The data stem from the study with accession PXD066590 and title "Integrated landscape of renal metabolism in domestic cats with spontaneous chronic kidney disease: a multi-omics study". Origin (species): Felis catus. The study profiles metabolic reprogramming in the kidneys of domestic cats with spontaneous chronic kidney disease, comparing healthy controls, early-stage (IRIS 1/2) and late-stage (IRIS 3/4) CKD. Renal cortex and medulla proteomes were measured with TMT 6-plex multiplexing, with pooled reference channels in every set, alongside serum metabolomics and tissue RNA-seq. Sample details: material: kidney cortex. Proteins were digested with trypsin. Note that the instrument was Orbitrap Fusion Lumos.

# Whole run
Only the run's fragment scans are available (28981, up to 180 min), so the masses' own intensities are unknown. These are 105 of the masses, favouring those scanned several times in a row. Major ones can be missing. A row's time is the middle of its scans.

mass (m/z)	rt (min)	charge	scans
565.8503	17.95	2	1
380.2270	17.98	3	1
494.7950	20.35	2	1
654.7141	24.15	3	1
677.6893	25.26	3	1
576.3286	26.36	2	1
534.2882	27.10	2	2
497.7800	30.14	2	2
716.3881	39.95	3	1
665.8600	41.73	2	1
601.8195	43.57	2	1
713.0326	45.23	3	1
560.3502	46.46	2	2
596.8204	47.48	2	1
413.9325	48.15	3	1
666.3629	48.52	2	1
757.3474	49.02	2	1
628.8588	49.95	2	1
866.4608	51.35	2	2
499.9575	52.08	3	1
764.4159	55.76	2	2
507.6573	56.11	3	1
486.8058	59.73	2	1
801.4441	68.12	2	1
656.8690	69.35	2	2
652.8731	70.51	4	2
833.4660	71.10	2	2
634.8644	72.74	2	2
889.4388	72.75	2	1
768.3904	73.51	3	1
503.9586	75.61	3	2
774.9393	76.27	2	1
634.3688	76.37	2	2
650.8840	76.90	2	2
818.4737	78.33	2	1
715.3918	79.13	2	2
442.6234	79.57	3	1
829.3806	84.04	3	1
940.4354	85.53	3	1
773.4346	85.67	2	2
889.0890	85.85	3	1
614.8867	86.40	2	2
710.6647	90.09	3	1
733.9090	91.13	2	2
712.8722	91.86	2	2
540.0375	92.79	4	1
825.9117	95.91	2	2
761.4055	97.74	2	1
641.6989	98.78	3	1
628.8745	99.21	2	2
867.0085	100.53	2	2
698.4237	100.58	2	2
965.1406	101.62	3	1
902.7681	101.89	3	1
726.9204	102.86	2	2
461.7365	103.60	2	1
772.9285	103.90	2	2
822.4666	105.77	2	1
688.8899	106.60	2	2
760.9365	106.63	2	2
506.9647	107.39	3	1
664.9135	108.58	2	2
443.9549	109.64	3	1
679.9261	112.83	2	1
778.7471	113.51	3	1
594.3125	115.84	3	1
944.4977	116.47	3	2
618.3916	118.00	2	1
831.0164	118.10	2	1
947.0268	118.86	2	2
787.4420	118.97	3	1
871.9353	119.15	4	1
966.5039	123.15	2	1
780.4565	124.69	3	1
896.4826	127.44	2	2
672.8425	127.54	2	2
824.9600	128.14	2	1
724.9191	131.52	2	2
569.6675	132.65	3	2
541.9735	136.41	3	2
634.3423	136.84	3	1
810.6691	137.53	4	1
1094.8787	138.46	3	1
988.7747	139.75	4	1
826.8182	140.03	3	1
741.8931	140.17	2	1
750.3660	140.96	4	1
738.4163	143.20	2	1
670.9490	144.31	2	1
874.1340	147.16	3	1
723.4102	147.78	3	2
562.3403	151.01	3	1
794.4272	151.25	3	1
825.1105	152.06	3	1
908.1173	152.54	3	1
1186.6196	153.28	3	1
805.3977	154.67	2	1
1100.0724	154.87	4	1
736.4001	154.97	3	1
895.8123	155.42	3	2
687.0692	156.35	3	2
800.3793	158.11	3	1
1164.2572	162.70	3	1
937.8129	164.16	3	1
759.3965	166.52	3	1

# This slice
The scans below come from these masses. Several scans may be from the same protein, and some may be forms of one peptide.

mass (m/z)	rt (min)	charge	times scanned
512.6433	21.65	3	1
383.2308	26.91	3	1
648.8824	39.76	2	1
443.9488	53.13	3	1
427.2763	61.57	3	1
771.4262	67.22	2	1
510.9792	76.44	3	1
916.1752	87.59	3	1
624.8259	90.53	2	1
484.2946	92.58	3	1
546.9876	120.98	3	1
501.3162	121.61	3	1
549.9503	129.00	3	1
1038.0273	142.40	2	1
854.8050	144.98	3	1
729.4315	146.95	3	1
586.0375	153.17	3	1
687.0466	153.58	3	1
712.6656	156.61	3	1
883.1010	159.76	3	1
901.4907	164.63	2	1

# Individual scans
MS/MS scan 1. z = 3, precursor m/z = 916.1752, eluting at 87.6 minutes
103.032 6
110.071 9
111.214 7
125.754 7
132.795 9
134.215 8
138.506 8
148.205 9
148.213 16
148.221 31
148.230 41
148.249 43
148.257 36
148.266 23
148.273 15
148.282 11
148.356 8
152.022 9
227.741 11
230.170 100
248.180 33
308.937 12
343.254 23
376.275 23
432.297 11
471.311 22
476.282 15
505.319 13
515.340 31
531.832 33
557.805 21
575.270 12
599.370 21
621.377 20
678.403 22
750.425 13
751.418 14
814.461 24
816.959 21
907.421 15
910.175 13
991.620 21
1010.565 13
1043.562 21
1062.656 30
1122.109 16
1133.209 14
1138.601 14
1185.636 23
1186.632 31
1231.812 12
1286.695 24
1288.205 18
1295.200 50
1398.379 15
Proposed peptide: [+229.1629]-LQQQSTQAAQELEAEK[+229.1629]EK[+229.1629]
Probability correct: 99%
Other contenders: -
What each peak is: {"tag ion": 230.170, "y5++": 531.832, "b9 13C": 1186.632, "y5": 1062.656, "b5": 814.461, "y1": 376.275, "b1": 343.254, "b9": 1185.636, "b2": 471.311, "b3": 599.370, "y10++": 816.959, "y4": 991.620, "b7": 1043.562, "y16++": 1138.601, "y14++": 1010.565, "y2": 505.319, "parent-H2O+++": 910.175}

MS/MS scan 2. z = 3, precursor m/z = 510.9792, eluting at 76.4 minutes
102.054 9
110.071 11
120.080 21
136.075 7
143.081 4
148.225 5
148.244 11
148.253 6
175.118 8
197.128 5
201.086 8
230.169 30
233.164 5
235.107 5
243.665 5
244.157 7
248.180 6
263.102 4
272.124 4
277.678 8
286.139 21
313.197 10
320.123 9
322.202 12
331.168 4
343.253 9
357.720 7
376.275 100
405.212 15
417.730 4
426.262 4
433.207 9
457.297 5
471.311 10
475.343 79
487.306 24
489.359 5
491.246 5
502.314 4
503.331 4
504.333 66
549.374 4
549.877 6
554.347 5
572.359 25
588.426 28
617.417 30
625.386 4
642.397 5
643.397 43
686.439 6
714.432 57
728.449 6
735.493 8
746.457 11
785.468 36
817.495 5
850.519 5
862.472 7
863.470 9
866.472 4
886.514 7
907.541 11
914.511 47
Proposed peptide: [+229.1629]-IQTAAAELQK[+229.1629]
Probability correct: 99%
Other contenders: -
What each peak is: {"y1": 376.275, "y2": 504.333, "b5": 714.432, "b7": 914.511, "b4": 643.397, "b6": 785.468, "tag ion": 230.169, "y3": 617.417, "b3": 572.359, "y2-NH3": 487.306, "y4": 746.457, "b2": 471.311, "b1": 343.253, "imm E": 102.054, "AE internal": 201.086, "y2-NH3++": 244.157, "a7": 886.514, "y4-H2O": 728.449, "a5": 686.439, "b3-H2O": 554.347, "y5": 817.495, "AA internal": 143.081, "b4-H2O": 625.386, "AAE internal": 272.124}

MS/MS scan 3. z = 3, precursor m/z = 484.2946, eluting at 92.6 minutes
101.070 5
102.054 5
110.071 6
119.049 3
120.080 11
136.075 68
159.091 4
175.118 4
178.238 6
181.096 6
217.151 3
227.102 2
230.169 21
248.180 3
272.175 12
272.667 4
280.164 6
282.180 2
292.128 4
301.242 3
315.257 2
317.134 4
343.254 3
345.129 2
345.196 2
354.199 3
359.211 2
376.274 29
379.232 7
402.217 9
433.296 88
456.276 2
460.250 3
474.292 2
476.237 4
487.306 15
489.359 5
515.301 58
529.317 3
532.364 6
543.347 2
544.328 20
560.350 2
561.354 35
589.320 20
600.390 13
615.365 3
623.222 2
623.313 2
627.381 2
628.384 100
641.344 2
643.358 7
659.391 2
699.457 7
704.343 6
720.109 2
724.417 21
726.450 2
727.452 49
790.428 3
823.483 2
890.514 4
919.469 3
Proposed peptide: unknown

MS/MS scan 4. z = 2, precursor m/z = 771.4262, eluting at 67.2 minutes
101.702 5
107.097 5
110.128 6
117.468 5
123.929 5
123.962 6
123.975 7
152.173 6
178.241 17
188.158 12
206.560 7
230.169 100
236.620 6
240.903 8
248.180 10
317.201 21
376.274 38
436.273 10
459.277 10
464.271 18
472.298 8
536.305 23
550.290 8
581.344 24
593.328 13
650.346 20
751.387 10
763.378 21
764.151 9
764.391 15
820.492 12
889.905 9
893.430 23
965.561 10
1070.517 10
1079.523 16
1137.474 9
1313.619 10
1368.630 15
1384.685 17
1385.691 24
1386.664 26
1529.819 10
Proposed peptide: no confident match

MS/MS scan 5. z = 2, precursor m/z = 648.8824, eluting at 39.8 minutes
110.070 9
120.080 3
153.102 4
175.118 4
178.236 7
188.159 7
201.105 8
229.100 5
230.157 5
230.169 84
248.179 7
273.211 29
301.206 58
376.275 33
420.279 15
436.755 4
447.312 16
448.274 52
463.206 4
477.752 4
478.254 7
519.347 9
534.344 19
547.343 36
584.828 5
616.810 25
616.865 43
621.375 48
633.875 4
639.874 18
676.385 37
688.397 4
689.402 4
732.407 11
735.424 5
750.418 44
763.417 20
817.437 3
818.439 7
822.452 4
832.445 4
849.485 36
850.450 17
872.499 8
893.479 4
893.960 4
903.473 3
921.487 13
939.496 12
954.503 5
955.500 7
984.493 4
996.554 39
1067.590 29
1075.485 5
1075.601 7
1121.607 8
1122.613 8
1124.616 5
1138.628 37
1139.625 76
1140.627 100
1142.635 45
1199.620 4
Proposed peptide: [+229.1629]-AFVESSAK[+229.1629]
Probability correct: 99%
Other contenders: -
What each peak is: {"tag ion": 230.169, "b1": 301.206, "b2": 448.274, "y4": 621.375, "y5": 750.418, "y7": 996.554, "b4": 676.385, "b3": 547.343, "y6": 849.485, "y1": 376.275, "a1": 273.211, "b5": 763.417, "y3": 534.344, "parent-H2O++": 639.874, "b6": 850.450, "y2": 447.312, "a2": 420.279, "b7": 921.487, "y5-H2O": 732.407, "a3": 519.347, "a5": 735.424, "a6": 822.452, "b6-H2O": 832.445, "b7-H2O": 903.473, "imm F": 120.080}

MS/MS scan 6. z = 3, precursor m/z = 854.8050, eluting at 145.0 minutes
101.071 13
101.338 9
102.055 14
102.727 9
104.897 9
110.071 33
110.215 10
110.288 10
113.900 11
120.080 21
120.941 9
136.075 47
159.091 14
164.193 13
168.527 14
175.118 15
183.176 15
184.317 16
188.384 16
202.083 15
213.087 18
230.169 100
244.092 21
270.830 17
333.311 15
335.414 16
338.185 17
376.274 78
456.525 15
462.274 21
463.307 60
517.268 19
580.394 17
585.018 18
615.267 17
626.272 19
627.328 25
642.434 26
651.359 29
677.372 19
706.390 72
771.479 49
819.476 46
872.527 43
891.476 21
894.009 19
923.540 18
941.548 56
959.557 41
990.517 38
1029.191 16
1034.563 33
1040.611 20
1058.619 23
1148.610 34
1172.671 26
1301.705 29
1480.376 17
Proposed peptide: [+229.1629]-VLSLETSVNELNSQLNESK[+229.1629]
Probability correct: 99%
Other contenders: -
What each peak is: {"tag ion": 230.169, "y1": 376.274, "y4": 706.390, "y2": 463.307, "b7-H2O": 941.548, "b5": 771.479, "y5": 819.476, "b6": 872.527, "b7": 959.557, "y8": 1148.610, "y7": 1034.563, "b10": 1301.705, "b4": 642.434, "b9": 1172.671, "b8": 1058.619, "NE internal": 244.092, "b8-H2O": 1040.611, "NS internal": 202.083, "imm E": 102.055, "imm Q": 101.071}

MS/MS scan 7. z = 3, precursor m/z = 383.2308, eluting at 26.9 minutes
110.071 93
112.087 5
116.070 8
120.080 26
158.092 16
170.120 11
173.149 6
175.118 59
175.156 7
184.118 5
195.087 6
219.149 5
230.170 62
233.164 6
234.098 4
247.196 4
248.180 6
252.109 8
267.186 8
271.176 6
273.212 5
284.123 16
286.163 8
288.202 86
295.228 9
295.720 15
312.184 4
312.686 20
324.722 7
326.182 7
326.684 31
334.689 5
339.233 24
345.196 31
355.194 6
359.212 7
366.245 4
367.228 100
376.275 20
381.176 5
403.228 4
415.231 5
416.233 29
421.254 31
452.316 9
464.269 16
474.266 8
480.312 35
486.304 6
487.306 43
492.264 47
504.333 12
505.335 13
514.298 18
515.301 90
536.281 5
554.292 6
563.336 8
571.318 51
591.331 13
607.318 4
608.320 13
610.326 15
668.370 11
Proposed peptide: [+229.1629]-HLPPADLR
Probability correct: 99%
Other contenders: -
What each peak is: {"b1": 367.228, "imm H": 110.071, "y2": 288.202, "tag ion": 230.170, "y1": 175.118, "y5": 571.318, "b2": 480.312, "a1": 339.233, "PAD internal": 284.123, "y1-NH3": 158.092, "y6": 668.370, "a2": 452.316, "y4": 474.266, "y5++": 286.163, "y2-NH3": 271.176, "y5-NH3": 554.292, "b1++": 184.118, "imm R-NH3": 112.087, "y6++": 334.689, "PPAD internal": 381.176, "y3": 403.228}

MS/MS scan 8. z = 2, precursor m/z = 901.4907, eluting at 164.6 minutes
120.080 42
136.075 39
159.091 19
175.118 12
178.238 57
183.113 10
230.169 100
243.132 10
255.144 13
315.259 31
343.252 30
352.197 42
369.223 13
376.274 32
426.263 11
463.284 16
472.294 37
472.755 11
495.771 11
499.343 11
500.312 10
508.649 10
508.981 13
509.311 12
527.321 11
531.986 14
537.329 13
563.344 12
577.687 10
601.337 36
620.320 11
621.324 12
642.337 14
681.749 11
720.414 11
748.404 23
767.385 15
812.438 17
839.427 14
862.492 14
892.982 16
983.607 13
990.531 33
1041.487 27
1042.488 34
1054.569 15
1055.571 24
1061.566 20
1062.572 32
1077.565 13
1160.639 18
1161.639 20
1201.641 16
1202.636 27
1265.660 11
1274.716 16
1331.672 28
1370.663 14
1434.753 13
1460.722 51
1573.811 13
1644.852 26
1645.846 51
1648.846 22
Proposed peptide: [+229.1629]-IEEFLEAVLC[+57.0215]PPR
Probability correct: 99%
Other contenders: -
What each peak is: {"tag ion": 230.169, "y3-NH3": 352.197, "imm F": 120.080, "b2": 472.294, "b3": 601.337, "b6": 990.531, "a1": 315.259, "b1": 343.252, "b4": 748.404, "b7": 1061.566, "b8 13C": 1161.639, "b8": 1160.639, "y7": 812.438, "y10": 1201.641, "parent-NH3++": 892.982, "y9": 1054.569, "y5": 642.337, "y3": 369.223, "y2-NH3": 255.144, "y1": 175.118, "a4": 720.414}

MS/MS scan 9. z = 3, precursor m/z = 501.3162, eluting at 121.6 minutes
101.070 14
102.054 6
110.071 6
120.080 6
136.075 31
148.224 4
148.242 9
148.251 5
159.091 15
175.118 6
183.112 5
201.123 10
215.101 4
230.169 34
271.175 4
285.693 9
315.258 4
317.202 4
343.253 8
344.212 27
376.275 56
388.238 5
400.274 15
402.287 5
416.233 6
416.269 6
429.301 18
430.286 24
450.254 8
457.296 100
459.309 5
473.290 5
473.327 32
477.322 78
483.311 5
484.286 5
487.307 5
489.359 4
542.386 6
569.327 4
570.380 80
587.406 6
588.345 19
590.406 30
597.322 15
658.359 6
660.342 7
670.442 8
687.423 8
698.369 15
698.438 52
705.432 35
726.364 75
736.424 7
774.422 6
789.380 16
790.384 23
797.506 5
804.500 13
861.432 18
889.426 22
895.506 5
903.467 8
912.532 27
Proposed peptide: [+229.1629]-NLLQVDLTK[+229.1629]
Probability correct: 99%
Other contenders: -
What each peak is: {"b2": 457.296, "b3": 570.380, "y2": 477.322, "y1": 376.275, "b4": 698.438, "y4": 705.432, "tag ion": 230.169, "y3": 590.406, "b1": 344.212, "b6": 912.532, "a2": 429.301, "imm Q": 101.070, "y5": 804.500, "y4-H2O": 687.423, "a4": 670.442, "a3": 542.386, "b6-NH3": 895.506, "y2-H2O": 459.309, "b5": 797.506, "VD internal": 215.101}

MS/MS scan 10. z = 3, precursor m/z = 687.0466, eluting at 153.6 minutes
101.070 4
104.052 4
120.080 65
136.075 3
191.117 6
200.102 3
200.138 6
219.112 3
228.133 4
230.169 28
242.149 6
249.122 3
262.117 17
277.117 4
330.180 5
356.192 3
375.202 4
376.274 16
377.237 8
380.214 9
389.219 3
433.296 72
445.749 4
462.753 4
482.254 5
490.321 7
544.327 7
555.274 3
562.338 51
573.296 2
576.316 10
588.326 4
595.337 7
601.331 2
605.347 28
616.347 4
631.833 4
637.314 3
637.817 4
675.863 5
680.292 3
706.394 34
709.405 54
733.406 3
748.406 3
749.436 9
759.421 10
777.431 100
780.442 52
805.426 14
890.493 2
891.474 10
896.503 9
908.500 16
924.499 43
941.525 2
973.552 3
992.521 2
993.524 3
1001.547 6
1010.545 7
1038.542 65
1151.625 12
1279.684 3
Proposed peptide: [+229.1629]-FLDTAFNLQAFEGK[+229.1629]
Probability correct: 99%
Other contenders: -
What each peak is: {"b5": 777.431, "y2": 433.296, "imm F": 120.080, "b7": 1038.542, "y4": 709.405, "y5": 780.442, "y3": 562.338, "b6": 924.499, "b4": 706.394, "tag ion": 230.169, "b3": 605.347, "FN internal": 262.117, "y1": 376.274, "y6": 908.500, "b8": 1151.625, "b5-H2O": 759.421, "y6-NH3": 891.474, "a6": 896.503, "a5": 749.436, "b1": 377.237, "a7": 1010.545, "y3-H2O": 544.327, "b2": 490.321, "LQ internal": 242.149, "NL-CO internal": 200.138, "AF-CO internal": 191.117, "y6-H2O++": 445.749, "imm Q": 101.070, "NL internal": 228.133, "FNL internal": 375.202, "FE internal": 277.117, "QA internal": 200.102, "NLQ internal": 356.192, "b9": 1279.684, "FE-CO internal": 249.122, "AF internal": 219.112, "y6-H2O": 890.493}

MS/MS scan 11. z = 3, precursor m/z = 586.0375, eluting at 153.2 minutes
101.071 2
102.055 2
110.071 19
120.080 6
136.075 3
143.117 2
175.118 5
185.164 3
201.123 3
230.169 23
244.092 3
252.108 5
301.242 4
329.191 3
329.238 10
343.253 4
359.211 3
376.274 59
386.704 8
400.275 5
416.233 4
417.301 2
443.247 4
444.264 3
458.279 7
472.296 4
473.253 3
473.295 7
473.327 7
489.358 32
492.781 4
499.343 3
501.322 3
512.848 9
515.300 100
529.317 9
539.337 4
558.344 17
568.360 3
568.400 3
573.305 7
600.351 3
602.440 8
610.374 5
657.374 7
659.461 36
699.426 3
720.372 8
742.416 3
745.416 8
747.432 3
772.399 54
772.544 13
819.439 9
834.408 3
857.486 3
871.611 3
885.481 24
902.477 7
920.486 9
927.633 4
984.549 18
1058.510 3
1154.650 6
Proposed peptide: no peptide assigned

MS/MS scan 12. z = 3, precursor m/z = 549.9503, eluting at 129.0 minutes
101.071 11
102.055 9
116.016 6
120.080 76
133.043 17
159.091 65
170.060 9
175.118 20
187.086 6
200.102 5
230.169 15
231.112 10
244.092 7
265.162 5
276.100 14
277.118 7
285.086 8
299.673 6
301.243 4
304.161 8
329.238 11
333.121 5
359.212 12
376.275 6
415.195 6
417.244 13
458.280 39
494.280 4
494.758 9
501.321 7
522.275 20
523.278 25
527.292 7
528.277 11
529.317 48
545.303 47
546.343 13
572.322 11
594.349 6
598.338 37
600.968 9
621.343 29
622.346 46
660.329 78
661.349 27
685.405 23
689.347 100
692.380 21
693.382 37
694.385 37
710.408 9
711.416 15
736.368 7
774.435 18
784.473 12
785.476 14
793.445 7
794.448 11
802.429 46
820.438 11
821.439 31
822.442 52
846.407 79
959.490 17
Proposed peptide: [+229.1629]-VEAC[+57.0215]LWDQLER
Probability correct: 99%
Other contenders: -
What each peak is: {"b4": 689.347, "y6": 846.407, "y5": 660.329, "imm W": 159.091, "b3": 529.317, "y4": 545.303, "b5": 802.429, "b2": 458.280, "a4": 661.349, "y1": 175.118, "a5": 774.435, "imm C(cam)": 133.043, "y7": 959.490, "tag ion": 230.169, "y3": 417.244, "imm Q": 101.071, "y4-NH3": 528.277, "b1": 329.238, "imm E": 102.055, "y2": 304.161, "DQ internal": 244.092, "a3": 501.321, "y4-H2O": 527.292, "y6-NH3++": 415.195, "a1": 301.243}

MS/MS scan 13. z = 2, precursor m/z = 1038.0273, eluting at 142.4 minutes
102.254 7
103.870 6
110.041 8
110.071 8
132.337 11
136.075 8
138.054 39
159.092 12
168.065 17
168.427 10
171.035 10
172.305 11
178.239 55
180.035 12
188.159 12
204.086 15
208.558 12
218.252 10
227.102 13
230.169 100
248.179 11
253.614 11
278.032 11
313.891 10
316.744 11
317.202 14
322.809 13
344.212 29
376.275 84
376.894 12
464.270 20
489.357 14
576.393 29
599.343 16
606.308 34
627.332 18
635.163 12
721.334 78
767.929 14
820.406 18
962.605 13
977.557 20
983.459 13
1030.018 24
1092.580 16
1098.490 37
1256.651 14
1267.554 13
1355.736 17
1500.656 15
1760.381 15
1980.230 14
Proposed peptide: [+229.1629]-NFDDVYDSWQSIK[+229.1629]
Probability correct: 99%
Other contenders: -
What each peak is: {"tag ion": 230.169, "y1": 376.275, "b4": 721.334, "b7": 1098.490, "b3": 606.308, "y3": 576.393, "b1": 344.212, "y6": 977.557, "b5": 820.406, "y7": 1092.580, "y2": 489.357, "b6": 983.459, "imm W": 159.092, "imm Y": 136.075}

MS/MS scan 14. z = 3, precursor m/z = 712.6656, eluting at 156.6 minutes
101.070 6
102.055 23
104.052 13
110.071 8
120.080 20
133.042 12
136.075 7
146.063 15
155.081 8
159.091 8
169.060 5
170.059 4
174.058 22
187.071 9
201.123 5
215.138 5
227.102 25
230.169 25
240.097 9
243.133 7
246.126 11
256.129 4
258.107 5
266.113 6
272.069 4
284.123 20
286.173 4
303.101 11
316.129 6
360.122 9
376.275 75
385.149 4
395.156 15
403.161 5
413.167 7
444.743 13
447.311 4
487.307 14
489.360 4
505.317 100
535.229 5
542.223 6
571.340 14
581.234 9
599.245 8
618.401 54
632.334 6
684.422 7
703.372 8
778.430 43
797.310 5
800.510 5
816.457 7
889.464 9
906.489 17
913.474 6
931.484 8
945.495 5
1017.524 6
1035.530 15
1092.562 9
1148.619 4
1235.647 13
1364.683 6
Proposed peptide: [+42.0106]-MEGPEWESLEQC[+57.0215]LEK[+229.1629]
Probability correct: 99%
Other contenders: -
What each peak is: {"y2": 505.317, "y1": 376.275, "y3": 618.401, "y4": 778.430, "tag ion": 230.169, "PE internal": 227.102, "imm E": 102.055, "b1": 174.058, "EGP internal": 284.123, "y5": 906.489, "a1": 146.063, "y6": 1035.530, "y2-H2O": 487.307, "imm M": 104.052, "y8": 1235.647, "y5-H2O++": 444.743, "imm C(cam)": 133.042, "b2": 303.101, "y5-NH3": 889.464, "b3": 360.122, "EG internal": 187.071, "EQ-H2O internal": 240.097, "imm W": 159.091, "GP internal": 155.081, "EGPE internal": 413.167, "LE internal": 243.133, "imm Q": 101.070, "PEWE internal": 542.223, "y6-H2O": 1017.524, "EW internal": 316.129, "y9": 1364.683, "EGP-H2O internal": 266.113, "EQ internal": 258.107, "WES internal": 403.161, "SL internal": 201.123, "EG-H2O internal": 169.060, "LE-CO internal": 215.138, "y7": 1148.619, "WES-H2O internal": 385.149}

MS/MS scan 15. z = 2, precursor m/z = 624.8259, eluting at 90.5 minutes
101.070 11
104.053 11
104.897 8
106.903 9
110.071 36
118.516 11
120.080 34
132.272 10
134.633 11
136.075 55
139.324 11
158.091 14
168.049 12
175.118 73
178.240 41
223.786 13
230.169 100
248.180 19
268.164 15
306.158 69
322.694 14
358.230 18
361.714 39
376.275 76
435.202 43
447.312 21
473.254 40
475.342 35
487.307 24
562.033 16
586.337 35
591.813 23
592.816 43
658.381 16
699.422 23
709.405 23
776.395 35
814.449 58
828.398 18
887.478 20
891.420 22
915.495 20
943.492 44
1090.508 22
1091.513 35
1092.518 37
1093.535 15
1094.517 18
Proposed peptide: [+229.1629]-QDILDEMR
Probability correct: 99%
Other contenders: -
What each peak is: {"tag ion": 230.169, "y1": 175.118, "y2": 306.158, "b5": 814.449, "b6": 943.492, "y3": 435.202, "b2": 473.254, "y6": 776.395, "b3": 586.337, "b4": 699.422, "y7": 891.420, "a6": 915.495, "b1": 358.230, "y1-NH3": 158.091, "imm M": 104.053, "imm Q": 101.070}

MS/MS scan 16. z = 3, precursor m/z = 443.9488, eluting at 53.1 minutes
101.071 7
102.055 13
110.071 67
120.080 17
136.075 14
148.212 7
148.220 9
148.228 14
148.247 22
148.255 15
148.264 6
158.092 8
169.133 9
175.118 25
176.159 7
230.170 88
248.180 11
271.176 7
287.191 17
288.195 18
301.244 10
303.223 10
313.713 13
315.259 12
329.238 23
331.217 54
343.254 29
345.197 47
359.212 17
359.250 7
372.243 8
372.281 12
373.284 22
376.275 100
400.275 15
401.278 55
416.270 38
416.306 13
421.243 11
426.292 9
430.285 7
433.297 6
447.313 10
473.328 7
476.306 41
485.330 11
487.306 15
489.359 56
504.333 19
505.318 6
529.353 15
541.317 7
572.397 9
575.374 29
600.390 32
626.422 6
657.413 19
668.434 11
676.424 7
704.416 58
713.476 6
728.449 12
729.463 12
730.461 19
Proposed peptide: [+229.1629]-VFVEHIK[+229.1629]
Probability correct: 99%
Other contenders: -
What each peak is: {"y1": 376.275, "tag ion": 230.170, "imm H": 110.071, "b4": 704.416, "y2": 489.359, "b2": 476.306, "b3": 575.374, "b1": 329.238, "imm F": 120.080, "y3++": 313.713, "imm E": 102.055, "b5++": 421.243, "a1": 301.244, "a4": 676.424, "y1-NH3": 359.250, "y3": 626.422}

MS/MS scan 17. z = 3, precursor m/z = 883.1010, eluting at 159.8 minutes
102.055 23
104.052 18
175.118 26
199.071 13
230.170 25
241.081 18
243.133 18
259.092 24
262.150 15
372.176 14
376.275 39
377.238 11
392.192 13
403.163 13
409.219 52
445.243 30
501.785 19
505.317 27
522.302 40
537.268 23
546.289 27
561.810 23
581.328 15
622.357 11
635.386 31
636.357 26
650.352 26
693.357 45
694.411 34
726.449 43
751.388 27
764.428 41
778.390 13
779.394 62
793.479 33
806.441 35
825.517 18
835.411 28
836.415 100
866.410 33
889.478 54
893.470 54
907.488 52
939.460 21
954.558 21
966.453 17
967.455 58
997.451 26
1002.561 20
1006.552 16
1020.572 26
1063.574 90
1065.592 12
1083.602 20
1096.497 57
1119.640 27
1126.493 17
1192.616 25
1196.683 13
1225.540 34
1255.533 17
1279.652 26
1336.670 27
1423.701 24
Proposed peptide: [+229.1629]-NMAFLTIVC[+57.0215]LEEMDDMEK[+229.1629]
Probability correct: 99%
Other contenders: -
What each peak is: {"b6-H2O": 889.478, "b6": 907.488, "b4": 693.357, "y1": 376.275, "b5": 806.441, "y5": 866.410, "b3": 546.289, "b8": 1119.640, "y2": 505.317, "y4": 751.388, "y3": 636.357, "y6": 997.451, "b7": 1020.572, "tag ion": 230.170, "imm E": 102.055, "b7-H2O": 1002.561, "imm M": 104.052, "y7": 1126.493, "y8": 1255.533, "LEE internal": 372.176, "C[+57.0215]LE internal": 403.163}
Probable second peptide in the scan: [+229.1629]-FC[+57.0215]LEGMEESGSEGLEELIFSR (3+, m/z 883.42): y1 175.118, y2 262.150, y3 409.219, y4 522.302, b2 537.268, y5 635.386, b3 650.352, y6 764.428, b4 779.394, b5 836.415, y7 893.470, b6 967.455, y8 1006.552, y9 1063.574, b7 1096.497, y10 1192.616, b8 1225.540, y11 1279.652, y12 1336.670, y13 1423.701

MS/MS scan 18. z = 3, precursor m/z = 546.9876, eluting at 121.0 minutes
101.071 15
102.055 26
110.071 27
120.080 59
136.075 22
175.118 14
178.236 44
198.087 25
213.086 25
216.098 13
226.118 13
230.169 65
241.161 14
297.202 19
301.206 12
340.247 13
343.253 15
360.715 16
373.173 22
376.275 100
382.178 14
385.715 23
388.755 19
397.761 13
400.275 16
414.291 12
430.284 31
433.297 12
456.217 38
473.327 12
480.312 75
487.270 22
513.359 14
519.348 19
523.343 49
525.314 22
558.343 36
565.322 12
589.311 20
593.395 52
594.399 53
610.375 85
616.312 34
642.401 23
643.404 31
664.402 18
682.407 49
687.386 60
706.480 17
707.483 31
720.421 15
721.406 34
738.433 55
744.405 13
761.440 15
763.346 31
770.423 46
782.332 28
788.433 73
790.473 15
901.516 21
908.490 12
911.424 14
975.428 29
Proposed peptide: [+229.1629]-SLQETIQSFK[+229.1629]
Probability correct: 98%
Other contenders: -
What each peak is: {"y1": 376.275, "y3": 610.375, "b5": 788.433, "tag ion": 230.169, "b4": 687.386, "imm F": 120.080, "y4": 738.433, "y2": 523.343, "b5-H2O": 770.423, "b3": 558.343, "y4-NH3": 721.406, "b2": 430.284, "imm E": 102.055, "b6": 901.516, "y4-H2O++": 360.715, "imm Q": 101.071, "y4-H2O": 720.421}

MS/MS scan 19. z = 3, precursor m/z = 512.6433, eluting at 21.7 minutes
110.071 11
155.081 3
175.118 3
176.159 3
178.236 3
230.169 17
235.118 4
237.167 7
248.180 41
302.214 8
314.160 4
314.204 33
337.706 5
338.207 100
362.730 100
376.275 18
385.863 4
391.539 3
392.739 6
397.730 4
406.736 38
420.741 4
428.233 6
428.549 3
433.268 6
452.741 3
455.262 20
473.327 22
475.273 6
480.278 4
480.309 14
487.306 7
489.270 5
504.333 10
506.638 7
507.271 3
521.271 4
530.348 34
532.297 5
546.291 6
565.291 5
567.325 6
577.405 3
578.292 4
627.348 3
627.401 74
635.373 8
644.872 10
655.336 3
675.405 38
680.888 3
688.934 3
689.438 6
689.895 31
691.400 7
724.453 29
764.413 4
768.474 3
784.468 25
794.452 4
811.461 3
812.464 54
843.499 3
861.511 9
Proposed peptide: MYK[+229.1629]TRPGPK[+229.1629]
Probability correct: 90%
Other contenders: -
What each peak is: {"y4": 627.401, "y3": 530.348, "y4++": 314.204, "y2": 473.327, "b5++": 455.262, "y1": 376.275, "tag ion": 230.169, "parent-H2O+++": 506.638, "y2++": 237.167, "b7++": 532.297}

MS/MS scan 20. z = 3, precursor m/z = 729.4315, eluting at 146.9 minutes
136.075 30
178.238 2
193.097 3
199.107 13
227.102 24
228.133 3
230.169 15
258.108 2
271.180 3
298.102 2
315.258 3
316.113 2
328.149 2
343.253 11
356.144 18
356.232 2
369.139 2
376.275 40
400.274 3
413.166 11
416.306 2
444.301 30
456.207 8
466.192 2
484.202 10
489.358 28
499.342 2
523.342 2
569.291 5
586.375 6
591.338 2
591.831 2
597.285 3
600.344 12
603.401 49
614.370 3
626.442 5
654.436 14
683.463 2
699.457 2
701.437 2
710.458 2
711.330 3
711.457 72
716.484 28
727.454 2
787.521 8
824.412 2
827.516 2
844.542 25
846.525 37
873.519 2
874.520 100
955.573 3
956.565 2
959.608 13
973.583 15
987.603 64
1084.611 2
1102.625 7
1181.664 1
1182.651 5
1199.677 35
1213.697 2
Proposed peptide: [+229.1629]-LTPIGYIPEEGALNLK[+229.1629]
Probability correct: 99%
Other contenders: -
What each peak is: {"b6": 874.520, "b5": 711.457, "b7": 987.603, "y3": 603.401, "y1": 376.275, "a6": 846.525, "y9": 1199.677, "b2": 444.301, "imm Y": 136.075, "y2": 489.358, "y4": 716.484, "y6": 844.542, "PE internal": 227.102, "PEE internal": 356.144, "y7": 973.583, "tag ion": 230.169, "b4": 654.436, "TP internal": 199.107, "a7": 959.608, "y9++": 600.344, "b1": 343.253, "PEEG internal": 413.166, "PEEGA internal": 484.202, "y5": 787.521, "y8": 1102.625, "y3-NH3": 586.375, "y9-NH3": 1182.651, "a4": 626.442, "a1": 315.258, "PEEGAL internal": 597.285, "y7-H2O": 955.573, "LN internal": 228.133, "EGA internal": 258.108, "y6-NH3": 827.516, "y9-NH3++": 591.831, "y8-H2O": 1084.611, "y9-H2O++": 591.338, "EEG internal": 316.113, "a5": 683.463, "b9": 1213.697, "y7-NH3": 956.565, "y4-NH3": 699.457, "EEG-H2O internal": 298.102, "a2": 416.306, "b3-H2O": 523.342, "y9-H2O": 1181.664}

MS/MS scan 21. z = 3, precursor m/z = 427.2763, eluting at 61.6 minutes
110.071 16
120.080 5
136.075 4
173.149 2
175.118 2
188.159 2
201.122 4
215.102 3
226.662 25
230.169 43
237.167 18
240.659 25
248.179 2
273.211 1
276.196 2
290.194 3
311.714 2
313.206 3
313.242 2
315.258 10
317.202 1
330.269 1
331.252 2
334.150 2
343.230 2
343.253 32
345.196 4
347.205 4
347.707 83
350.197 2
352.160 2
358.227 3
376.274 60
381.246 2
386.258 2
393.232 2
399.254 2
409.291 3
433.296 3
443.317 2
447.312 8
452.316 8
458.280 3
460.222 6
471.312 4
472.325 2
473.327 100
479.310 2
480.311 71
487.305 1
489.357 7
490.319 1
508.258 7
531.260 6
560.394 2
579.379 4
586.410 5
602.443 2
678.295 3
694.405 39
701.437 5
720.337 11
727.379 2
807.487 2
Proposed peptide: [+229.1629]-LHVDIPK[+229.1629]
Probability correct: 98%
Other contenders: -
What each peak is: {"y2": 473.327, "b4++": 347.707, "b2": 480.311, "y1": 376.274, "tag ion": 230.169, "b4": 694.405, "b1": 343.253, "b2++": 240.659, "y2++": 237.167, "imm H": 110.071, "a1": 315.258, "a2": 452.316, "y3": 586.410, "y4": 701.437, "b3": 579.379, "b3++": 290.194, "VD internal": 215.102, "HVD internal": 352.160, "b5": 807.487}

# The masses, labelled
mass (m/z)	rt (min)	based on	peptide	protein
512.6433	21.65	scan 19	MYK[+229.1629]TRPGPK[+229.1629]	SPEF2
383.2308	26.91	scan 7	[+229.1629]-HLPPADLR	UPB1
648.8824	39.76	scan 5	[+229.1629]-AFVESSAK[+229.1629]	PCK1
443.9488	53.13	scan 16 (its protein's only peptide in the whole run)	[+229.1629]-VFVEHIK[+229.1629]	Allergen Fel d 4 (Q5VFH6) (rests on one peptide)
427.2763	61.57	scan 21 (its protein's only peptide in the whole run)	[+229.1629]-LHVDIPK[+229.1629]	MRPS10 (rests on one peptide)
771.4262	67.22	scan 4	not assigned	-
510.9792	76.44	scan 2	[+229.1629]-IQTAAAELQK[+229.1629]	EEA1
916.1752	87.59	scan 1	[+229.1629]-LQQQSTQAAQELEAEK[+229.1629]EK[+229.1629]	EEA1
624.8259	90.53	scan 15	[+229.1629]-QDILDEMR	SCAF4
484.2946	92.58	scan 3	not assigned	-
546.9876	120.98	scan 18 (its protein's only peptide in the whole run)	[+229.1629]-SLQETIQSFK[+229.1629]	TMEM214 (rests on one peptide)
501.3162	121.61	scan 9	[+229.1629]-NLLQVDLTK[+229.1629]	PRKACA
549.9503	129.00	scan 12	[+229.1629]-VEAC[+57.0215]LWDQLER	IFI30
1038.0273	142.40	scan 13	[+229.1629]-NFDDVYDSWQSIK[+229.1629]	GLA
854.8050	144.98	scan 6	[+229.1629]-VLSLETSVNELNSQLNESK[+229.1629]	EEA1
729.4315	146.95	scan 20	[+229.1629]-LTPIGYIPEEGALNLK[+229.1629]	PCK1
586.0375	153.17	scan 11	not assigned	-
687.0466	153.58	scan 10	[+229.1629]-FLDTAFNLQAFEGK[+229.1629]	OGDHL
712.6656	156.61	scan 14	[+42.0106]-MEGPEWESLEQC[+57.0215]LEK[+229.1629]	UPB1
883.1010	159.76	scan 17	[+229.1629]-NMAFLTIVC[+57.0215]LEEMDDMEK[+229.1629]	IFI30
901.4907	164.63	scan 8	[+229.1629]-IEEFLEAVLC[+57.0215]PPR	CLIC1

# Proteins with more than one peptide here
- Scans 1, 2 and 6: 3 peptides of Early endosome antigen 1 (EEA1, A0ABI7XHW7). These scans cover residues 615-633, 841-850 and 1003-1020 of its 1418 residues.
- Scans 5 and 20: 2 peptides of Phosphoenolpyruvate carboxykinase, cytosolic [GTP] (PCK1, A0ABI7WKA3). These scans cover residues 29-36 and 552-567 of its 622 residues.
- Scans 7 and 14: 2 peptides of CN hydrolase domain-containing protein (UPB1, A0ABI8A9B9). These scans cover residues 1-23 of its 384 residues.
- Scans 12 and 17: 2 peptides of Gamma-interferon-inducible lysosomal thiol reductase (IFI30, A0ABI8AEH2). These scans cover residues 127-155 of its 248 residues.